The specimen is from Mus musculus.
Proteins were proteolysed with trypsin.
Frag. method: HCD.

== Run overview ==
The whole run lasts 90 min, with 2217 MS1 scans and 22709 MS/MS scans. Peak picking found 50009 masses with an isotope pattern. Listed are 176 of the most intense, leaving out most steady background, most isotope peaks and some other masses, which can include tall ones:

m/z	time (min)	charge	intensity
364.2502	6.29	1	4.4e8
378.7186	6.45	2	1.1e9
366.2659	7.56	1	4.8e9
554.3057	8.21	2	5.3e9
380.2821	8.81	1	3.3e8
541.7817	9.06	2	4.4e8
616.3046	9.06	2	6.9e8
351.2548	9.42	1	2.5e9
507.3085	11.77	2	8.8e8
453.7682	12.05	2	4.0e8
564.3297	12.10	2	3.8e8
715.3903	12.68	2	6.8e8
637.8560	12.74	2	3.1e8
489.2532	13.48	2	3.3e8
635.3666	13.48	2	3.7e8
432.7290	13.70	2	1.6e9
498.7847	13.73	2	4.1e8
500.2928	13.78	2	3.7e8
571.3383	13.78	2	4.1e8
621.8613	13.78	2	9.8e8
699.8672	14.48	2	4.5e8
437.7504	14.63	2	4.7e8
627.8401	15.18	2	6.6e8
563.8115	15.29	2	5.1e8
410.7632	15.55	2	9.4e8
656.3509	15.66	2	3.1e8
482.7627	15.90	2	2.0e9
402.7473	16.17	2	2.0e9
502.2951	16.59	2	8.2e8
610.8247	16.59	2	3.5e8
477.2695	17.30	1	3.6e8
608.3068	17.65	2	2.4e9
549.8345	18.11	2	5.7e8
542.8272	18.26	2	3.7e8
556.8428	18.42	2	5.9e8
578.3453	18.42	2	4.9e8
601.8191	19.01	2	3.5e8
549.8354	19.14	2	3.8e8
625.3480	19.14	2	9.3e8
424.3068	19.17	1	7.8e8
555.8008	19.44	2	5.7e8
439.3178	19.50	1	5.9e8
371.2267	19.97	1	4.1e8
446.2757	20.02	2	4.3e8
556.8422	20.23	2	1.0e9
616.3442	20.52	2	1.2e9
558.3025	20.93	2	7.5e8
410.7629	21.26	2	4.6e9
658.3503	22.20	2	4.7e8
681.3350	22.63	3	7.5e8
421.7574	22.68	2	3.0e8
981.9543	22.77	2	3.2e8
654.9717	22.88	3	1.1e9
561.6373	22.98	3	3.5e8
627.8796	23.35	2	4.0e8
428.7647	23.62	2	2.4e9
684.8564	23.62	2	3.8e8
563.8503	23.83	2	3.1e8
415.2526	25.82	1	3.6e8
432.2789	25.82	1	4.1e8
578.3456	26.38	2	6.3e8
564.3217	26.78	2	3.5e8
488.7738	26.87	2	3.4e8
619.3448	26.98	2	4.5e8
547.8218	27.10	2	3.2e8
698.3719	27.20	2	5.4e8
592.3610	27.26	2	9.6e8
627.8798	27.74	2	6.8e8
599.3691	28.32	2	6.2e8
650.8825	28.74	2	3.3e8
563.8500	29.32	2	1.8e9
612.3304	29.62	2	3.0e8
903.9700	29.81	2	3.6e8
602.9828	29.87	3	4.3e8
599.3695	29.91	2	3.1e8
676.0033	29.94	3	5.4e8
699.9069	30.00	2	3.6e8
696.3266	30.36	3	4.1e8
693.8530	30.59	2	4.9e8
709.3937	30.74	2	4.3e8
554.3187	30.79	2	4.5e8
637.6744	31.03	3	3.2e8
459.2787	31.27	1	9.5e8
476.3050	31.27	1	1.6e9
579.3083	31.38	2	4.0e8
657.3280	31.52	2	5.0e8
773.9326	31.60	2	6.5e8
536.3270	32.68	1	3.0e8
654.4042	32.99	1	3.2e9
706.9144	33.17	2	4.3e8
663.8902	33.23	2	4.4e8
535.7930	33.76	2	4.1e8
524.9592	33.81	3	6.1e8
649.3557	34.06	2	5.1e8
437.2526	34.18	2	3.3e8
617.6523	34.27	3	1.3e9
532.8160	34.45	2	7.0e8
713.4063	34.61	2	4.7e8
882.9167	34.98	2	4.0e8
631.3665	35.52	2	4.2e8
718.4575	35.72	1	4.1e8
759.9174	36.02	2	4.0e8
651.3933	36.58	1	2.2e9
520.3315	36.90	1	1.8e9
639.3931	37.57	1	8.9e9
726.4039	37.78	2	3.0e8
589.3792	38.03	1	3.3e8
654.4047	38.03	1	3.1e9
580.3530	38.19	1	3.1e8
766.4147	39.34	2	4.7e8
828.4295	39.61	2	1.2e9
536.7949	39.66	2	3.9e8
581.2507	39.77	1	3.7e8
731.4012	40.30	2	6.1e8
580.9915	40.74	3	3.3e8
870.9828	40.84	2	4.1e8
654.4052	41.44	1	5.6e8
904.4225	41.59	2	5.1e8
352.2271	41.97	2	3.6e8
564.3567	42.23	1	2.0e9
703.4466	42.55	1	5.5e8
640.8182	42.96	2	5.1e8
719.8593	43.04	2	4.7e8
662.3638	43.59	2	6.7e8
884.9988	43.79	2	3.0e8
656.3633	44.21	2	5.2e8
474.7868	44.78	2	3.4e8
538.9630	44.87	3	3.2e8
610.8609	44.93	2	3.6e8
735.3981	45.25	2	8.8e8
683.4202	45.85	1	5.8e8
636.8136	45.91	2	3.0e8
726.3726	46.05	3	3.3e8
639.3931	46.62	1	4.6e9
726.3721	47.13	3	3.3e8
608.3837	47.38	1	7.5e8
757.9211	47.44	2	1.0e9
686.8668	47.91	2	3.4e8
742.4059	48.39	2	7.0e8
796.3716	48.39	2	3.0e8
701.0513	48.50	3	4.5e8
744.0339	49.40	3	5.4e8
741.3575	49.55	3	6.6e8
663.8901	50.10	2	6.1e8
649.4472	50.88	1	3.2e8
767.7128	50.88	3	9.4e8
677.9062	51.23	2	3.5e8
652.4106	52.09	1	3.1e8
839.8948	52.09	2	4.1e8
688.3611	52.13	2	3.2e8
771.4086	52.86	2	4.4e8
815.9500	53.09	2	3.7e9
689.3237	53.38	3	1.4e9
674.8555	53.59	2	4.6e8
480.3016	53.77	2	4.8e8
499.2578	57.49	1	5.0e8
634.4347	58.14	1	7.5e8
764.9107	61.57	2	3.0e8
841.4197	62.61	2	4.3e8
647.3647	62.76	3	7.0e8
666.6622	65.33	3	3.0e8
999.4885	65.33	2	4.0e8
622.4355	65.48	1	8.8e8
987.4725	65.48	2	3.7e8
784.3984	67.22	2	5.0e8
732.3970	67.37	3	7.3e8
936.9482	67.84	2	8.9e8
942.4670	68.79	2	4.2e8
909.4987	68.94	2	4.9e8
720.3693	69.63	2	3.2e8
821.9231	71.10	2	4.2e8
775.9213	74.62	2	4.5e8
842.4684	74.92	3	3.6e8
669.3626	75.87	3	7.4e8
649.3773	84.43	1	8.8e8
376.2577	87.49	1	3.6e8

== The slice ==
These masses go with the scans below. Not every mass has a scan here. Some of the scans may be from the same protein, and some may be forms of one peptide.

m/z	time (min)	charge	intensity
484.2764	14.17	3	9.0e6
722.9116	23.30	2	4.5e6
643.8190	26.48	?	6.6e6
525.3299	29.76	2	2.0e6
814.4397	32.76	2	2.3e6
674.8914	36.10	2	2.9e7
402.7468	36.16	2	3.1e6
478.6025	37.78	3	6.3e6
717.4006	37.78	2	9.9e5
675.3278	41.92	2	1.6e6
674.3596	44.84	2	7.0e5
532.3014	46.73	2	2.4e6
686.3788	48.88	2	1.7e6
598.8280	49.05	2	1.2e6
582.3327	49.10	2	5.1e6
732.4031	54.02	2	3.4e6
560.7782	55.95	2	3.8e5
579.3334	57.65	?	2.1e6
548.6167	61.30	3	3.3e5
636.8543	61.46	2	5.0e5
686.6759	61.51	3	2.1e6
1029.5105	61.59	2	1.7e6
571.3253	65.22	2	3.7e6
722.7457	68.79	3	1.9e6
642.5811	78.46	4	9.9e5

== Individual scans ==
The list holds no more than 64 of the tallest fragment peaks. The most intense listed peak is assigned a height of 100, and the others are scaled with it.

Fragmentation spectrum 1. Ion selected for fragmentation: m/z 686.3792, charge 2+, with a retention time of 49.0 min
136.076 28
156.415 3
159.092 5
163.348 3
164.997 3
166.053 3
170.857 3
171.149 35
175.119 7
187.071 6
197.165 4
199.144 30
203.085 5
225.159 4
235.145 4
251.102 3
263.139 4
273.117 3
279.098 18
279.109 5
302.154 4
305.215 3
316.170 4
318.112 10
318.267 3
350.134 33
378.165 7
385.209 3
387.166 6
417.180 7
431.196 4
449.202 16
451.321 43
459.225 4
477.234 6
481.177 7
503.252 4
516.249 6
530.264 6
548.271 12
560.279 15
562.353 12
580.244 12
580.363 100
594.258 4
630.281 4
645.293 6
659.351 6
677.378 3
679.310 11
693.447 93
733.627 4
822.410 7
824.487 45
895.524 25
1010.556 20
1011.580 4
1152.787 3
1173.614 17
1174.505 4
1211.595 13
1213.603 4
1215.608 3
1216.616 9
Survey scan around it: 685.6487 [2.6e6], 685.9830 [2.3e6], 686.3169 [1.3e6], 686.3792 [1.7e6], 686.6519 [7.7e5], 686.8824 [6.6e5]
Suggested sequence: VVYDAMIEK[TMTpro]
Reliability: 99%
Fragment ions: Y immonium 136.076, a2 171.149, DA internal 187.071, b2 199.144, AM internal 203.085, VY-CO internal 235.145, YD-CO internal 251.102, VY internal 263.139, YD internal 279.098, tag ion 305.215, AMI internal 316.170, DAM internal 318.112, YDA internal 350.134, VYD internal 378.165, DAMI internal 431.196, VYDA internal 449.202, y1 451.321, b4-H2O 459.225, b4 477.234, YDAM internal 481.177, b5-H2O 530.264, b5 548.271, y2-H2O 562.353, y2 580.363, prec-H2O++ 677.378, b6 679.310, y3 693.447, y4 824.487, y5 895.524, y6 1010.556, y7 1173.614

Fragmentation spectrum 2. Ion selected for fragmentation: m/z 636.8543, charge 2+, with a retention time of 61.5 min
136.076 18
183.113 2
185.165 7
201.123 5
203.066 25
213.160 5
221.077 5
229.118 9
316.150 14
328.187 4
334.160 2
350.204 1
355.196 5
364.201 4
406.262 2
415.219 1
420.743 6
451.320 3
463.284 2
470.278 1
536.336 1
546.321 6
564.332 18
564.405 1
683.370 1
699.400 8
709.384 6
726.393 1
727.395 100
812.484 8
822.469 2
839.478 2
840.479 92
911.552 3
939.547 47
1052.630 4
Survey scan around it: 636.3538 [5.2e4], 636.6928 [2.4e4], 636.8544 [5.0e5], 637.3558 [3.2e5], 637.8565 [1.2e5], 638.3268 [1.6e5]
Suggested sequence: [TMTpro]-TGTYIVLDS
Reliability: 99%
Fragment ions: Y immonium 136.076, IV-CO internal 185.165, LD-CO internal 201.123, y2-H2O 203.066, IV internal 213.160, y2 221.077, LD internal 229.118, y3-H2O 316.150, VLD internal 328.187, y3 334.160, b1 406.262, y4-H2O 415.219, b2 463.284, a3 536.336, b3 564.332, a4 699.400, b4 727.395, a5 812.484, b5-H2O 822.469, b5 840.479, a6 911.552, b6 939.547, b7 1052.630

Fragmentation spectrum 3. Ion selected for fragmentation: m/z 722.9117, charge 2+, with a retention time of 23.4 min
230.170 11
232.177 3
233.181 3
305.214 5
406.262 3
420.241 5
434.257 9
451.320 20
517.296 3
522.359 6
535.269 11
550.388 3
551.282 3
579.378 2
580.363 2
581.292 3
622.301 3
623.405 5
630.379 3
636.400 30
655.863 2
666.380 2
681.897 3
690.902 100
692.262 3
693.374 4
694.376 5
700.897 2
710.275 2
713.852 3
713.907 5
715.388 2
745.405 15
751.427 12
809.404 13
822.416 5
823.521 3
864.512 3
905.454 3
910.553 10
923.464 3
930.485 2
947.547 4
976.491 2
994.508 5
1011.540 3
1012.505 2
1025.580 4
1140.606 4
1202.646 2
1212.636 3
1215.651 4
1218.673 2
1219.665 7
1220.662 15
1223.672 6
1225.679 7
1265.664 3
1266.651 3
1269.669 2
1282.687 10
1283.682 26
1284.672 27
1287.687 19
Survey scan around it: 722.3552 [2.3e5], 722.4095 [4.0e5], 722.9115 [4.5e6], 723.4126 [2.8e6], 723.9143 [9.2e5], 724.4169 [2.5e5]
Suggested sequence: [TMTpro]-DDSVTTAK[TMTpro]
Reliability: 99%
Fragment ions: tag ion 305.214, b1 420.241, y1 451.320, y2 522.359, b2 535.269, b3 622.301, y3 623.405, prec-H2O++ 713.907, b5 822.416, y5 823.521, b6-H2O 905.454, y6 910.553, b6 923.464, b7-H2O 976.491, b7 994.508, y7 1025.580

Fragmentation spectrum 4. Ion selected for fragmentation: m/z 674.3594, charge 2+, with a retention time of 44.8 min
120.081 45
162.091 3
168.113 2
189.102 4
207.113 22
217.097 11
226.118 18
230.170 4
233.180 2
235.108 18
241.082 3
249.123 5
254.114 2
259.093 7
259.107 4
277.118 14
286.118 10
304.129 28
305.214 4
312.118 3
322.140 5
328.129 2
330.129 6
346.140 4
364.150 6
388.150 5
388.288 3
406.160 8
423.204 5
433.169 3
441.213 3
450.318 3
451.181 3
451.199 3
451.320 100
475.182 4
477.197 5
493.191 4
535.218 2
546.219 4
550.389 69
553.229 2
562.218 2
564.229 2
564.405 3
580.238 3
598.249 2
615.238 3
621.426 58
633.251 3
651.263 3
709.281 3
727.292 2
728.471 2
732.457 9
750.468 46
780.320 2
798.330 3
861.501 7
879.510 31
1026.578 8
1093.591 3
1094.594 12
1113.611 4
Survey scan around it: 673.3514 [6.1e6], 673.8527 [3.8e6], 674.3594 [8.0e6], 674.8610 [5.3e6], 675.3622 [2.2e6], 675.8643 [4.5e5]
Suggested sequence: FSSFEEAVK[TMTpro]
Reliability: 99%
Fragment ions: F immonium 120.081, a2 207.113, b2-H2O 217.097, b2 235.108, EE-H2O internal 241.082, FE-CO internal 249.123, EE internal 259.093, FE-H2O internal 259.107, FE internal 277.118, b3-H2O 304.129, tag ion 305.214, EEA-H2O internal 312.118, b3 322.140, EEA internal 330.129, SFE-H2O internal 346.140, SFE internal 364.150, FEE-H2O internal 388.150, FEE internal 406.160, SSFE internal 451.181, b4-H2O 451.199, y1 451.320, FEEA internal 477.197, SFEE internal 493.191, y2 550.389, b5-H2O 580.238, b5 598.249, y3 621.426, b6-H2O 709.281, b6 727.292, y4-H2O 732.457, y4 750.468, b7-H2O 780.320, b7 798.330, y5-H2O 861.501, y5 879.510, y6 1026.578, y7 1113.611

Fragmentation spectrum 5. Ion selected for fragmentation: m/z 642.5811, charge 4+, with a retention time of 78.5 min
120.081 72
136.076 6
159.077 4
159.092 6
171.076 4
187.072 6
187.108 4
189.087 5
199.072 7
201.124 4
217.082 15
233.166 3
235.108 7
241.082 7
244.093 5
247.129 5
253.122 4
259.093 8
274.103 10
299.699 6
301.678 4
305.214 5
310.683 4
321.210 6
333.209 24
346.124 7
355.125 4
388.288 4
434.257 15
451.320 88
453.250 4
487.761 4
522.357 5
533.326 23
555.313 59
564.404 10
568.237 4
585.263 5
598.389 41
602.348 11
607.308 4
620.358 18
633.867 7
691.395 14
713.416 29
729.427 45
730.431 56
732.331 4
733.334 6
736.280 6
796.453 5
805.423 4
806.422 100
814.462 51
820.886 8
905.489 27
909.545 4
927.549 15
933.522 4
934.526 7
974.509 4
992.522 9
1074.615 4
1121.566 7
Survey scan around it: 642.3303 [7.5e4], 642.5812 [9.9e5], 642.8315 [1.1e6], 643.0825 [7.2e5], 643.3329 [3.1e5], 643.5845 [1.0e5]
Suggested sequence: [TMTpro]-EVSADVSEEENFLTDFK[TMTpro]
Reliability: 99%
Fragment ions: F immonium 120.081, SA internal 159.077, AD internal 187.072, VS internal 187.108, SE-CO internal 189.087, SE-H2O internal 199.072, SE internal 217.082, EE-H2O internal 241.082, EN internal 244.093, EE internal 259.093, SAD internal 274.103, y2++ 299.699, tag ion 305.214, SEE internal 346.124, b1 434.257, y1 451.320, b2 533.326, y2 598.389, b3-H2O 602.348, b3 620.358, b4 691.395, y3 713.416, y4-H2O 796.453, b5 806.422, y4 814.462, b6 905.489, y5-H2O 909.545, y5 927.549, b7-H2O 974.509, b7 992.522, y6 1074.615, b8 1121.566

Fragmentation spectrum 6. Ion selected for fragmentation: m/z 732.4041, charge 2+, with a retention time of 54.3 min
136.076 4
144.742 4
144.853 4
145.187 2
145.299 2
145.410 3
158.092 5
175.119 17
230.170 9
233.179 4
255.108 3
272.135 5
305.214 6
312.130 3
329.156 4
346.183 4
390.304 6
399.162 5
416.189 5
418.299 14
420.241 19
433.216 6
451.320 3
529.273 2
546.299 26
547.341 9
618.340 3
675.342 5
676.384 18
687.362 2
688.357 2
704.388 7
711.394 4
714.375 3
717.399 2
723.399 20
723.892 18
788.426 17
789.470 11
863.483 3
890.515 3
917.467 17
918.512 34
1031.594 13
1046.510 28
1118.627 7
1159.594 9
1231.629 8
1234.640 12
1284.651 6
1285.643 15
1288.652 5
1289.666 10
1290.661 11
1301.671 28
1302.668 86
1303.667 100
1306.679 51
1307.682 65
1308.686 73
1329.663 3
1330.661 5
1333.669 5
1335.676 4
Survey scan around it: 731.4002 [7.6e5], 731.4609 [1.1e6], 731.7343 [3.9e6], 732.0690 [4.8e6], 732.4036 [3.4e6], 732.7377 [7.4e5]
Suggested sequence: [TMTpro]-LEELELSGNR
Reliability: 99%
Fragment ions: y1-NH3 158.092, y1 175.119, y2-NH3 272.135, tag ion 305.214, y3-NH3 329.156, y3 346.183, a1 390.304, y4-NH3 416.189, b1 418.299, y4 433.216, y5-NH3 529.273, y5 546.299, b2 547.341, y6 675.342, b3 676.384, prec-H2O++ 723.399, prec-NH3++ 723.892, y7 788.426, b4 789.470, a5 890.515, y8 917.467, b5 918.512, b6 1031.594, y9 1046.510, b7 1118.627

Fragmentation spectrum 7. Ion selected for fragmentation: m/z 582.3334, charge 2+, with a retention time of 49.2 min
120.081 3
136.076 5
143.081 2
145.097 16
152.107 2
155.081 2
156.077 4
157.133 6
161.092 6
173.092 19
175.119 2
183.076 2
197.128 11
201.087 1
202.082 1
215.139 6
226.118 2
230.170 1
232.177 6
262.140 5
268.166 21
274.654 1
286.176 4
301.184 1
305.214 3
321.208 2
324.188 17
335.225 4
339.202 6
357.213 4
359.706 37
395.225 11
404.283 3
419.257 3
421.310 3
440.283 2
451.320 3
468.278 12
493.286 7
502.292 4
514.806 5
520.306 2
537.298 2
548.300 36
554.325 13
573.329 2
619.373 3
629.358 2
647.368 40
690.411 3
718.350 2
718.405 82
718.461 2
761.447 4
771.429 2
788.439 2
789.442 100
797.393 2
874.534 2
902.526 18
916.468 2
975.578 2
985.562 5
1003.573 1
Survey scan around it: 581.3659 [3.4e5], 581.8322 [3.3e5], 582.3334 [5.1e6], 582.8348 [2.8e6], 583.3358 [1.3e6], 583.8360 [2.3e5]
Suggested sequence: [TMTpro]-NEVAALTAA
Reliability: 99%
Fragment ions: y2-H2O 143.081, TA-CO internal 145.097, TA-H2O internal 155.081, y2 161.092, TA internal 173.092, LT-H2O internal 197.128, LT internal 215.139, y3 262.140, ALT-H2O internal 268.166, ALT internal 286.176, tag ion 305.214, y4-H2O 357.213, b1 419.257, a2 520.306, b2 548.300, prec-H2O++ 573.329, a3 619.373, b3-H2O 629.358, b3 647.368, a4 690.411, b4 718.405, a5 761.447, b5-H2O 771.429, b5 789.442, a6 874.534, b6 902.526, a7 975.578, b7-H2O 985.562, b7 1003.573

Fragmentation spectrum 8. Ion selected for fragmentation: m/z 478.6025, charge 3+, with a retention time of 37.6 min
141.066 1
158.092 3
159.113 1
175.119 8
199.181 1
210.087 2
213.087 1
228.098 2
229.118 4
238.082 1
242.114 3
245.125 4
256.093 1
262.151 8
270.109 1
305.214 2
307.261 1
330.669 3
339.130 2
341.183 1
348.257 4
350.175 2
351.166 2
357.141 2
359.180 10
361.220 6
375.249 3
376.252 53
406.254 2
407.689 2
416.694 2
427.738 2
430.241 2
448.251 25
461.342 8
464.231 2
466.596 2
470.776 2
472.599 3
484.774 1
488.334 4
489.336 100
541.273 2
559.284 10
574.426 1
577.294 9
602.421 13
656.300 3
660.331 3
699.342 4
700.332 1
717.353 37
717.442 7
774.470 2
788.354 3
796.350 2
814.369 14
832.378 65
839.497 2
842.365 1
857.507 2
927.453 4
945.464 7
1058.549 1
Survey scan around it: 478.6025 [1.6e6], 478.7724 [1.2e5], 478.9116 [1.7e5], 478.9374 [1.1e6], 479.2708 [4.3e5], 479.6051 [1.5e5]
Suggested sequence: [TMTpro]-AIIDGT[Dehydrated]ESVSR
Reliability: 85%
Fragment ions: GT[Dehydrated] internal 141.066, y1-NH3 158.092, y1 175.119, T[Dehydrated]E internal 213.087, ID internal 229.118, DGT[Dehydrated]-H2O internal 238.082, y2-NH3 245.125, DGT[Dehydrated] internal 256.093, y2 262.151, GT[Dehydrated]E internal 270.109, tag ion 305.214, y6++ 330.669, a1 348.257, y7-H2O++ 350.175, GT[Dehydrated]ES internal 357.141, y7++ 359.180, y3 361.220, b1 376.252, y8-H2O++ 407.689, y8++ 416.694, y4-H2O 430.241, y4 448.251, a2 461.342, y9-H2O++ 464.231, prec-H2O+++ 472.599, b2 489.336, y5-H2O 559.284, a3 574.426, y5 577.294, b3 602.421, y6 660.331, y7-H2O 699.342, y7-NH3 700.332, y7 717.353, b4 717.442, b5 774.470, y8-H2O 814.369, y8 832.378, b6-H2O 839.497, b6 857.507, y9-H2O 927.453, y9 945.464, y10 1058.549

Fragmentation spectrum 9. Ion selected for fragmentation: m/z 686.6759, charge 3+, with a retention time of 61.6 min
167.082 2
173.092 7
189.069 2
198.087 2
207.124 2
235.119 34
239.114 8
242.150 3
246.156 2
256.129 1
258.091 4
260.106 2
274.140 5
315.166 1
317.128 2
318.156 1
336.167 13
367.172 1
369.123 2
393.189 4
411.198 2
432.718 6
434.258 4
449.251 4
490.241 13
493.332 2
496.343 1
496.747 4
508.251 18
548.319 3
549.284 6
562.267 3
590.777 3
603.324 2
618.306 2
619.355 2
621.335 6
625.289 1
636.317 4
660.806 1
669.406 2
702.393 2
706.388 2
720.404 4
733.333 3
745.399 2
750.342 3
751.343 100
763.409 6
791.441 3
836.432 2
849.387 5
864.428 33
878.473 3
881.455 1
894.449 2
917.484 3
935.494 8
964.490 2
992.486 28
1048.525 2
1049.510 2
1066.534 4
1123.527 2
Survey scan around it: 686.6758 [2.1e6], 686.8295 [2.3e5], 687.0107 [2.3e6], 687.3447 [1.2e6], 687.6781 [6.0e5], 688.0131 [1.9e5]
Suggested sequence: [TMTpro]-EDSDIQMGSAVLPHTPG
Reliability: 99%
Fragment ions: y2 173.092, MG internal 189.069, PH-CO internal 207.124, PH internal 235.119, HT internal 239.114, IQ internal 242.150, y3-H2O 256.129, QM internal 260.106, y3 274.140, GSAV internal 315.166, QMG internal 317.128, PHT-H2O internal 318.156, PHT internal 336.167, y4-H2O 393.189, y4 411.198, b1 434.258, LPHT internal 449.251, y5-H2O 490.241, y5 508.251, b2 549.284, y6-H2O 603.324, b3-H2O 618.306, y6 621.335, b3 636.317, y7-H2O 702.393, y7 720.404, b4-H2O 733.333, b4 751.343, y8 791.441, a5 836.432, b5 864.428, y9 878.473, y10-H2O 917.484, y10 935.494, a6 964.490, b6 992.486, y11-H2O 1048.525, y11 1066.534, b7 1123.527

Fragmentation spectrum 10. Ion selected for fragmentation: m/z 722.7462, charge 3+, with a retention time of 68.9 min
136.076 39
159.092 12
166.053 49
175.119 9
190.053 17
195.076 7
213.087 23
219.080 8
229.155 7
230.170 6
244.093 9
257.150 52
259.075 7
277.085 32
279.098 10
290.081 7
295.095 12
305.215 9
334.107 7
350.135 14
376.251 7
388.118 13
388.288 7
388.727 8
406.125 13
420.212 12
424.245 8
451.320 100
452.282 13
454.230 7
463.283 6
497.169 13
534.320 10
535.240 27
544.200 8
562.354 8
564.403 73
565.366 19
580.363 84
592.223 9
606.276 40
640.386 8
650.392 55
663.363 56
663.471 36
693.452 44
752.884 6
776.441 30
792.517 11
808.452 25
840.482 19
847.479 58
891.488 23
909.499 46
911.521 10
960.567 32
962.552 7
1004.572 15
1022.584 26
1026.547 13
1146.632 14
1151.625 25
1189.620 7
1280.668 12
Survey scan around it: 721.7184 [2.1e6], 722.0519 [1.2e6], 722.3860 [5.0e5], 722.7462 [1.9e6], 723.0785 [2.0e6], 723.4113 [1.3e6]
Suggested sequence: [TMTpro]-ASAELALGENNEVLK[TMTpro]
Reliability: 99%
Fragment ions: tag ion 305.215, b1 376.251, y1 451.320, b2 463.283, b3 534.320, y2 564.403, b4 663.363, y3 663.471, b5 776.441, y4 792.517, y12-NH3++ 808.452, b6 847.479, b7 960.567, b9 1146.632

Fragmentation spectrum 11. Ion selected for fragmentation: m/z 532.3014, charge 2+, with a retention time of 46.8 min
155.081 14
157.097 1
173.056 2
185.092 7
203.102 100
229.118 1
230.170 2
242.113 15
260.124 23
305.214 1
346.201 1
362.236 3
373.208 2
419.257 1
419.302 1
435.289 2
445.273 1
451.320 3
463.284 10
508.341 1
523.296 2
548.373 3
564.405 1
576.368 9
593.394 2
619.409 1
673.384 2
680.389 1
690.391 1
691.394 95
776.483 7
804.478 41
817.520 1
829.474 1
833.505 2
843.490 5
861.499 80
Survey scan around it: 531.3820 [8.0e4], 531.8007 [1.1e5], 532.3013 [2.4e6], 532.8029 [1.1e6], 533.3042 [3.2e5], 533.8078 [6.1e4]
Suggested sequence: [TMTpro]-GTLDLGPS
Reliability: 99%
Fragment ions: GP internal 155.081, y2-H2O 185.092, y2 203.102, LD internal 229.118, y3-H2O 242.113, y3 260.124, tag ion 305.214, b1 362.236, y4 373.208, a2 435.289, b2-H2O 445.273, b2 463.284, prec-H2O++ 523.296, a3 548.373, b3 576.368, b4-H2O 673.384, b4 691.394, a5 776.483, b5 804.478, a6 833.505, b6-H2O 843.490, b6 861.499

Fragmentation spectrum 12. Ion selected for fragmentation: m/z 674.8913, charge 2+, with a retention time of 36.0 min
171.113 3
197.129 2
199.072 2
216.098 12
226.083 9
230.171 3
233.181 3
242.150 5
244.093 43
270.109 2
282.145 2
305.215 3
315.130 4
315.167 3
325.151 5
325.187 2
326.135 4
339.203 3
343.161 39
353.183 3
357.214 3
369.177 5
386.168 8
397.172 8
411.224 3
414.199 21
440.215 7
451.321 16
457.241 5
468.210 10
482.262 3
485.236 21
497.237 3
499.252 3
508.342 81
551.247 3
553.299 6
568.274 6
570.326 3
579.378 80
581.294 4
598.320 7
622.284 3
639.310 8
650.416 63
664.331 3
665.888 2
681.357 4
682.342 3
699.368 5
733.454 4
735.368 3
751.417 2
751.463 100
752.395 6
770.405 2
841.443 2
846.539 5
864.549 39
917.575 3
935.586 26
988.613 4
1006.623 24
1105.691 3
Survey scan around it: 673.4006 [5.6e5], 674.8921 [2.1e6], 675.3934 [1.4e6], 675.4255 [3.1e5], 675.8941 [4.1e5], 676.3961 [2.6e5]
Suggested sequence: NEVAALTAAGK[TMTpro]
Reliability: 99%
Fragment ions: VA internal 171.113, a2 216.098, b2-H2O 226.083, VAA internal 242.150, b2 244.093, tag ion 305.215, a3 315.167, b3-H2O 325.151, b3-NH3 326.135, b3 343.161, AALT internal 357.214, b4-NH3 397.172, b4 414.199, y1 451.321, a5 457.241, b5-NH3 468.210, b5 485.236, y2 508.342, a6 570.326, y3 579.378, b6-NH3 581.294, b6 598.320, y4 650.416, prec-H2O++ 665.888, b7-H2O 681.357, b7-NH3 682.342, b7 699.368, y5-H2O 733.454, y5 751.463, b8-H2O 752.395, b8 770.405, b9 841.443, y6-H2O 846.539, y6 864.549, y7-H2O 917.575, y7 935.586, y8-H2O 988.613, y8 1006.623, y9 1105.691

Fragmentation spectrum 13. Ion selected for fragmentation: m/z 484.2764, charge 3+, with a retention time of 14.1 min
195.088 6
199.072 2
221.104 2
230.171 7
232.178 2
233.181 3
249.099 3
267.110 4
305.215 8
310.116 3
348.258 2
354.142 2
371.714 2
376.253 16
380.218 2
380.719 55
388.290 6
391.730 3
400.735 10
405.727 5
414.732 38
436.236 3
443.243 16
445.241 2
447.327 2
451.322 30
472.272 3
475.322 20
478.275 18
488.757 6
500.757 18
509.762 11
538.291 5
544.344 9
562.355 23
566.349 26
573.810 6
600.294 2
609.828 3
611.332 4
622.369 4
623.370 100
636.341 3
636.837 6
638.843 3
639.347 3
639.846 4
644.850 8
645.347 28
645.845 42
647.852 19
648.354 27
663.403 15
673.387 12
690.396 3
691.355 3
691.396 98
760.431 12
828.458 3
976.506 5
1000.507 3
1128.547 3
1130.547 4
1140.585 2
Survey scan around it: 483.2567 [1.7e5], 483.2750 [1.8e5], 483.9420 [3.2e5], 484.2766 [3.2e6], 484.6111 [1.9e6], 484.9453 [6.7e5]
Suggested sequence: [TMTpro]-AVSEHGDK[TMTpro]
Reliability: 99%
Fragment ions: HG internal 195.088, EH-H2O internal 249.099, EH internal 267.110, tag ion 305.215, HGD internal 310.116, a1 348.258, SEH internal 354.142, y4-H2O++ 371.714, b1 376.253, y4++ 380.719, b5-H2O++ 405.727, b5++ 414.732, y5-H2O++ 436.236, b6++ 443.243, y5++ 445.241, a2 447.327, y1 451.322, b2 475.322, prec-H2O+++ 478.275, y6++ 488.757, b7++ 500.757, y7++ 538.291, b3-H2O 544.344, b3 562.355, y2 566.349, y3 623.370, a4 663.403, b4-H2O 673.387, b4 691.396, y4 760.431, b5 828.458, y6 976.506, b7 1000.507

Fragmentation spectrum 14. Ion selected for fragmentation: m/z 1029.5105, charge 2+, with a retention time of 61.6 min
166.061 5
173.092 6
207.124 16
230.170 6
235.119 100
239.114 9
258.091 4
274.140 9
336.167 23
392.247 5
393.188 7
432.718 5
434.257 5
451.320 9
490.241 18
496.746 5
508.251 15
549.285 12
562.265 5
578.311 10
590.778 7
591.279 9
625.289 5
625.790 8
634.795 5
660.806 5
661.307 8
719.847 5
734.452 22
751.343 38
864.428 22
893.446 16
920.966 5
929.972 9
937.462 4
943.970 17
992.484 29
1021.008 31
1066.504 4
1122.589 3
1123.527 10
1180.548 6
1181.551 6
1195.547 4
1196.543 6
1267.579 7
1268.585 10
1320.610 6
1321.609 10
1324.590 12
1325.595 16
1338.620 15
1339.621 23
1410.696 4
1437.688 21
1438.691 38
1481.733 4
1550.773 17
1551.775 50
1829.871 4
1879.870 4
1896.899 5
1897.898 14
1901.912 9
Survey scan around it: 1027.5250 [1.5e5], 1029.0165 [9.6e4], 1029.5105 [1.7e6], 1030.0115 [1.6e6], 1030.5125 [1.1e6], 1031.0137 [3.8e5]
Same neutral mass as scan 9, in a different charge state and at about the same time. Recurring here: that scan's b2, b4, b5, b6, b7, y2, y3 and y5.
Suggested sequence: [TMTpro]-EDSDIQMGSAVLPHTPG
Reliability: 99%
Fragment ions: y2 173.092, y3 274.140, PHT internal 336.167, y4-H2O 393.188, b1 434.257, y5-H2O 490.241, y5 508.251, b2 549.285, b4 751.343, b5 864.428, b6 992.484, b7 1123.527, b8 1180.548, b8 isotope 1181.551, b9 1267.579, b9 isotope 1268.585, b10-H2O 1320.610, b10 1338.620, b10 isotope 1339.621, b11 1437.688, b12 1550.773

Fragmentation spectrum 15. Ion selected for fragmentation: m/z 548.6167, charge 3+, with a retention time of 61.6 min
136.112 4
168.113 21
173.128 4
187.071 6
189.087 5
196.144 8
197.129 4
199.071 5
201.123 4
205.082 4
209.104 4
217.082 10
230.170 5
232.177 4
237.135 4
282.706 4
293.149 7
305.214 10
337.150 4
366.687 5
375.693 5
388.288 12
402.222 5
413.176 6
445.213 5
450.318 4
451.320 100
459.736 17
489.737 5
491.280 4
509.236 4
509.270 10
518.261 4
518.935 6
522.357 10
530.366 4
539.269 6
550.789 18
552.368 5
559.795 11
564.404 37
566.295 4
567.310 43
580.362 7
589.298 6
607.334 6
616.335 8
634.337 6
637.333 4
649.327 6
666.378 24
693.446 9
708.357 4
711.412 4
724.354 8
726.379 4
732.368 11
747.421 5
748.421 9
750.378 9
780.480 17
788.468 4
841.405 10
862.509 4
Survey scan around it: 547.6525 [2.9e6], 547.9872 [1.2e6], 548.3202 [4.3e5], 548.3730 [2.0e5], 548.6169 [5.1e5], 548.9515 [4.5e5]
Suggested sequence: [TMTpro]-FDVHDVTLHADA
Reliability: 99%
Fragment ions: y2-H2O 187.071, y2 205.082, tag ion 305.214, b4++ 402.222, y4 413.176, b5++ 459.736, y9++ 489.737, b6++ 509.270, y10++ 539.269, b7-H2O++ 550.789, b7++ 559.795, b2 567.310, b8-H2O++ 607.334, b8++ 616.335, b3 666.378, y7 726.379, y8 841.405

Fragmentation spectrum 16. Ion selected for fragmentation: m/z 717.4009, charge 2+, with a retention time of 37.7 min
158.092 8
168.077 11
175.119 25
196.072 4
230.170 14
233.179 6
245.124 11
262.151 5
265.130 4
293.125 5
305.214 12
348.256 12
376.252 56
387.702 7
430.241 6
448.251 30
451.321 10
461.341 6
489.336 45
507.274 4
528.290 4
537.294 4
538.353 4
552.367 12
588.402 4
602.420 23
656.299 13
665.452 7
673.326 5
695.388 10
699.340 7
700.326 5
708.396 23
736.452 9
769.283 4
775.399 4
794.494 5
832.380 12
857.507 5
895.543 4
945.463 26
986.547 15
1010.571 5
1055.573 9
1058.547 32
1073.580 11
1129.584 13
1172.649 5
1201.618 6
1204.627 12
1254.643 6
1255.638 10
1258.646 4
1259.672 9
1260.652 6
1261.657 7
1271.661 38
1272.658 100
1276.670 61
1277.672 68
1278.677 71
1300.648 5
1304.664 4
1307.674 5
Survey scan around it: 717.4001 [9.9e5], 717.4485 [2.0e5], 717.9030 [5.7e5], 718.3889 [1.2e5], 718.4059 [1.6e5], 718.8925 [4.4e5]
The same neutral mass as scan 8, at another charge and at about the same time. The peaks in common include scan 8's b3, b6, y1, y2, y4, y8, y9 and y10.
Suggested sequence: [TMTpro]-AIIDGT[Dehydrated]ESVSR
Reliability: 65%
Also possible: [TMTpro]-AIIDGTE[Dehydrated]SVSR (20%)
The site of the modification is ambiguous.
Fragment ions for the leading candidate: y1-NH3 158.092, y1 175.119, y2-NH3 245.124, y2 262.151, tag ion 305.214, a1 348.256, b1 376.252, y4-H2O 430.241, y4 448.251, a2 461.341, b2 489.336, b3 602.420, y7-H2O 699.340, y7-NH3 700.326, prec-H2O++ 708.396, y8 832.380, b6 857.507, y9 945.463, b7 986.547, b8-H2O 1055.573, y10 1058.547, b8 1073.580, b9 1172.649, b10 1259.672

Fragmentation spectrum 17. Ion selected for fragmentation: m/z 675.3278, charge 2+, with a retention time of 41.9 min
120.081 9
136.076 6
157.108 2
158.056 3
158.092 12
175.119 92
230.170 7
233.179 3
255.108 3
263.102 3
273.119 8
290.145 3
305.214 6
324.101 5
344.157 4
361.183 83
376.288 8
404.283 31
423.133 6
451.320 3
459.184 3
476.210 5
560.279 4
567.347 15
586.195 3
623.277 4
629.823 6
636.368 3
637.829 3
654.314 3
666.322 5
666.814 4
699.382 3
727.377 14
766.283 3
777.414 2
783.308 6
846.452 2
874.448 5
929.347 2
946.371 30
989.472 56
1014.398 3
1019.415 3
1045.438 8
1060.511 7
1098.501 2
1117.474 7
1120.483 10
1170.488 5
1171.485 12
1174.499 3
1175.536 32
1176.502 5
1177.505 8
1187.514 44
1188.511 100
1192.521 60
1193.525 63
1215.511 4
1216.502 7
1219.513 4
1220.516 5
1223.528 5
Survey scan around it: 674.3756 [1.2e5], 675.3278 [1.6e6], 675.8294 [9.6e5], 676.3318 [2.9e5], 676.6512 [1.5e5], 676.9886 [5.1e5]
Suggested sequence: [TMTpro]-VYC[Carbamidomethyl]FDADR
Reliability: 99%
Fragment ions: F immonium 120.081, Y immonium 136.076, y1-H2O 157.108, y1-NH3 158.092, y1 175.119, FD internal 263.102, y2-NH3 273.119, y2 290.145, tag ion 305.214, YC[Carbamidomethyl] internal 324.101, y3-NH3 344.157, y3 361.183, a1 376.288, b1 404.283, C[Carbamidomethyl]FD internal 423.133, y4-NH3 459.184, y4 476.210, b2 567.347, YC[Carbamidomethyl]FD internal 586.195, y5 623.277, prec-H2O++ 666.322, prec-NH3++ 666.814, a3 699.382, b3 727.377, y6-NH3 766.283, y6 783.308, a4 846.452, b4 874.448, y7-NH3 929.347, y7 946.371, b5 989.472, b6 1060.511, b7 1175.536

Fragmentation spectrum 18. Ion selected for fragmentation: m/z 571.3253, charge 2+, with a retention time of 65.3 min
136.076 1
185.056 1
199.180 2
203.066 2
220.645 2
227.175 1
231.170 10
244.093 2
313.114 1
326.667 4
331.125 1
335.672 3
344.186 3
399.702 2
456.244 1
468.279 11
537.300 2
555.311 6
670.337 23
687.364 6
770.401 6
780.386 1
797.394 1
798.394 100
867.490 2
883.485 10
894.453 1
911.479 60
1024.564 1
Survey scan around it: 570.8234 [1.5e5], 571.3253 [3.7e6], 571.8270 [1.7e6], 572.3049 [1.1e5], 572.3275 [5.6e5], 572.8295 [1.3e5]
Suggested sequence: [TMTpro]-YSDQLIV
Reliability: 99%
Fragment ions: Y immonium 136.076, SD-H2O internal 185.056, LI-CO internal 199.180, SD internal 203.066, LI internal 227.175, y2 231.170, DQ internal 244.093, SDQ-H2O internal 313.114, SDQ internal 331.125, b1 468.279, b2-H2O 537.300, b2 555.311, b3 670.337, a4 770.401, b4-H2O 780.386, b4 798.394, a5 883.485, b5-NH3 894.453, b5 911.479, b6 1024.564

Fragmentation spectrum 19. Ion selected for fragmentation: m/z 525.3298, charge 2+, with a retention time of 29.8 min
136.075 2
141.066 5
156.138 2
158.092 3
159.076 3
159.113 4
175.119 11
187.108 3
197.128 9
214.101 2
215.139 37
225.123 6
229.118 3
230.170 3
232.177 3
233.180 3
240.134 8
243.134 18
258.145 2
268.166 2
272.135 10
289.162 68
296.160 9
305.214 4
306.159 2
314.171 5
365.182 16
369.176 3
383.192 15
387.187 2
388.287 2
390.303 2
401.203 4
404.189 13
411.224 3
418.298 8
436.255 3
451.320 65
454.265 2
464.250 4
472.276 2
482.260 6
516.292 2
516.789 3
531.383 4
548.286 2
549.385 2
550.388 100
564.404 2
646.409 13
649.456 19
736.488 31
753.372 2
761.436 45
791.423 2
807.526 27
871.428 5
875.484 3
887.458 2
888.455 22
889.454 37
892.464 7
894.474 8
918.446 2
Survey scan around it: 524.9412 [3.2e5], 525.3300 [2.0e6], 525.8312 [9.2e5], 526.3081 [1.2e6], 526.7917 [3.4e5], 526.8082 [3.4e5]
Suggested sequence: EIASVVK[TMTpro]
Reliability: 98%
Fragment ions: AS-H2O internal 141.066, AS internal 159.076, SV-CO internal 159.113, SV internal 187.108, a2 215.139, b2-H2O 225.123, ASV-H2O internal 240.134, b2 243.134, ASV internal 258.145, b3-H2O 296.160, tag ion 305.214, b3 314.171, b4-H2O 383.192, b4 401.203, y1 451.320, b5-H2O 482.260, y2 550.388, y3 649.456, y4 736.488, y5 807.526

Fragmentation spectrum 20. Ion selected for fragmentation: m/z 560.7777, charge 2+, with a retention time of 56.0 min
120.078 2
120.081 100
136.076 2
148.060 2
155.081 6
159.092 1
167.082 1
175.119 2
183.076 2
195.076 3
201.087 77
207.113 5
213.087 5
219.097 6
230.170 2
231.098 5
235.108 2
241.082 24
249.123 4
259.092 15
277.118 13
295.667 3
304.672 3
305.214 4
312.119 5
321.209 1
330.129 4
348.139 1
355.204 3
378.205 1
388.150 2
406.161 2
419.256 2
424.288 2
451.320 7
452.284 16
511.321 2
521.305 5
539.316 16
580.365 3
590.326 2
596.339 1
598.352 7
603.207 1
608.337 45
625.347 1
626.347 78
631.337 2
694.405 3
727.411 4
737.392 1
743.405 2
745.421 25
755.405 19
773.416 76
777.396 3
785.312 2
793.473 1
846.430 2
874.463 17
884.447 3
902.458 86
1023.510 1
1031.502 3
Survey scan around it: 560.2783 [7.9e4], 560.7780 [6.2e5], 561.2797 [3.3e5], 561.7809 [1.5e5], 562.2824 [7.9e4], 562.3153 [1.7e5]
Suggested sequence: [TMTpro]-FSSFEEA
Reliability: 99%
Fragment ions: F immonium 120.081, y2-H2O 201.087, SF-CO internal 207.113, y2 219.097, EE-CO internal 231.098, SF internal 235.108, EE-H2O internal 241.082, FE-CO internal 249.123, EE internal 259.092, FE internal 277.118, tag ion 305.214, y3-H2O 330.129, y3 348.139, FEE-H2O internal 388.150, FEE internal 406.161, a1 424.288, b1 452.284, a2 511.321, b2-H2O 521.305, b2 539.316, a3 598.352, b3-H2O 608.337, b3 626.347, a4 745.421, b4-H2O 755.405, b4 773.416, a5 874.463, b5-H2O 884.447, b5 902.458, b6 1031.502

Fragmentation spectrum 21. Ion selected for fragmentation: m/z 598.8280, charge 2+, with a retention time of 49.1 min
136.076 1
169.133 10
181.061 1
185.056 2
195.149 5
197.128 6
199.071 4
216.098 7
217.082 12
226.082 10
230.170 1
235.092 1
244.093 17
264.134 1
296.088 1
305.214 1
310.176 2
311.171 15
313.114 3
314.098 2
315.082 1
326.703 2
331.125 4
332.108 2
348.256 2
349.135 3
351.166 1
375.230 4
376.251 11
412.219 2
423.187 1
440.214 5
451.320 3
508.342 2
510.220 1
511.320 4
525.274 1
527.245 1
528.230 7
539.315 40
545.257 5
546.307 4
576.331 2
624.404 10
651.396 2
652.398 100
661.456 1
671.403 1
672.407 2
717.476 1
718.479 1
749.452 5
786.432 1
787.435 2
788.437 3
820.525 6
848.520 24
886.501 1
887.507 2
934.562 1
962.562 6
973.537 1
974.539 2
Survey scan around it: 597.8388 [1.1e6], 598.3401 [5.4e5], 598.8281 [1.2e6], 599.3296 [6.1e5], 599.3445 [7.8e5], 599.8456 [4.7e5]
Suggested sequence: [TMTpro]-AYLPVNES
Reliability: 99%
Fragment ions: Y immonium 136.076, PV-CO internal 169.133, PV internal 197.128, NE-CO internal 216.098, y2-H2O 217.082, NE-H2O internal 226.082, y2 235.092, NE internal 244.093, tag ion 305.214, PVN internal 311.171, y3-H2O 331.125, y3-NH3 332.108, a1 348.256, y3 349.135, b1 376.251, PVNE internal 440.214, a2 511.320, y5-H2O 527.245, y5-NH3 528.230, b2 539.315, y5 545.257, a3 624.404, b3 652.398, b4 749.452, a5 820.525, b5 848.520, a6 934.562, b6 962.562

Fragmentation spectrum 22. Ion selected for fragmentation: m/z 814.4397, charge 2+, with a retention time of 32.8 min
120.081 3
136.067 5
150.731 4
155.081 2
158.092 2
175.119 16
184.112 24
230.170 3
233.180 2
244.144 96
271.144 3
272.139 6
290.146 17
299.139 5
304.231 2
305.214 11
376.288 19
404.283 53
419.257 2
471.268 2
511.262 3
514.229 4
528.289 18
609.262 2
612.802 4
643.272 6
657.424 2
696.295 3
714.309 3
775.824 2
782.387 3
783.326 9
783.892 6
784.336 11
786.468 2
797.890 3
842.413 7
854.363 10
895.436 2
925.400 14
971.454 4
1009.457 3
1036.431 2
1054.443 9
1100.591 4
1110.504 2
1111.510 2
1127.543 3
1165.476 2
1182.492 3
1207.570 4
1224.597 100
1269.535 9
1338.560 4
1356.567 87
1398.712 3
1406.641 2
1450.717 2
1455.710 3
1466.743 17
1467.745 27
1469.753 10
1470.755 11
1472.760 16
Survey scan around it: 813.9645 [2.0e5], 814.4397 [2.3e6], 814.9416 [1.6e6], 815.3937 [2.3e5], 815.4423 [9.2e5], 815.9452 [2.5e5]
Suggested sequence: [TMTpro]-VPGVENAEGPAQR
Reliability: 99%
Fragment ions: y1-NH3 158.092, y1 175.119, tag ion 305.214, a1 376.288, b1 404.283, y4 471.268, y5-NH3 511.262, y5 528.289, y12++ 612.802, b4 657.424, b5 786.468, y8 842.413, y9 971.454, b8 1100.591, y11 1127.543, y12-NH3 1207.570, y12 1224.597

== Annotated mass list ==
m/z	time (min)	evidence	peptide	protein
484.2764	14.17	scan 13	[TMTpro]-AVSEHGDK[TMTpro]	Atp1a1
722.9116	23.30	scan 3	[TMTpro]-DDSVTTAK[TMTpro]	Ptprz1
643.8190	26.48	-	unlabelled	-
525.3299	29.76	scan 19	EIASVVK[TMTpro]	Got2
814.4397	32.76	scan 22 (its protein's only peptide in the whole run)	[TMTpro]-VPGVENAEGPAQR	Ppp1r12c (rests on one peptide)
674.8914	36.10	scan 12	NEVAALTAAGK[TMTpro]	Atp5f1c
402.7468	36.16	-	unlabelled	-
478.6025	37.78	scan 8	[TMTpro]-AIIDGT[Dehydrated]ESVSR	Ptprz1
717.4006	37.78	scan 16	[TMTpro]-AIIDGT[Dehydrated]ESVSR (site uncertain)	Ptprz1
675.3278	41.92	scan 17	[TMTpro]-VYC[Carbamidomethyl]FDADR	Ptprz1
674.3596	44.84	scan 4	FSSFEEAVK[TMTpro]	Ptprz1
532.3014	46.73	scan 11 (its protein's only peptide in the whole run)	[TMTpro]-GTLDLGPS	Fuom (rests on one peptide)
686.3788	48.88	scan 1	VVYDAMIEK[TMTpro]	Ptprz1
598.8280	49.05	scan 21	[TMTpro]-AYLPVNES	Eef2
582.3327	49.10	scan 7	[TMTpro]-NEVAALTAA	Atp5f1c
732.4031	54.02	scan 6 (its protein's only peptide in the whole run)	[TMTpro]-LEELELSGNR	Lrrc4b (rests on one peptide)
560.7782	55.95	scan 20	[TMTpro]-FSSFEEA	Ptprz1
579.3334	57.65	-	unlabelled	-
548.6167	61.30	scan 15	[TMTpro]-FDVHDVTLHADA	Eef2
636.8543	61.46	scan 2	[TMTpro]-TGTYIVLDS	Ptprz1 (or a close relative)
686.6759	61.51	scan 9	[TMTpro]-EDSDIQMGSAVLPHTPG	Ptprz1
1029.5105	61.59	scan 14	[TMTpro]-EDSDIQMGSAVLPHTPG	Ptprz1
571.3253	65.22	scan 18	[TMTpro]-YSDQLIV	Ptprz1
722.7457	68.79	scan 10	[TMTpro]-ASAELALGENNEVLK[TMTpro]	Got2
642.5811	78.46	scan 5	[TMTpro]-EVSADVSEEENFLTDFK[TMTpro]	Ptprz1

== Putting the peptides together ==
- Scans 1, 2, 3, 4, 5, 8, 9, 14, 16, 17, 18 and 20: 10 peptides of Receptor-type tyrosine-protein phosphatase zeta (Ptprz1, B9EKR1). These scans cover residues 155-171, 195-205, 337-345, 400-406, 570-586, 1392-1399, 1517-1533 and 1937-1945 of its 2312 residues. 1 of the peptides could also come from a close relative.
- Scans 7 and 12: 2 peptides of ATP synthase F(1) complex subunit gamma, mitochondrial (Atp5f1c, Q91VR2). These scans cover residues 116-126 of its 298 residues.
- Scans 10 and 19: 2 peptides of Aspartate aminotransferase, mitochondrial (Got2, P05202). These scans cover residues 108-122 and 228-234 of its 430 residues.
- Scans 15 and 21: 2 peptides of Elongation factor 2 (Eef2, P58252). These scans cover residues 702-713 and 786-793 of its 858 residues.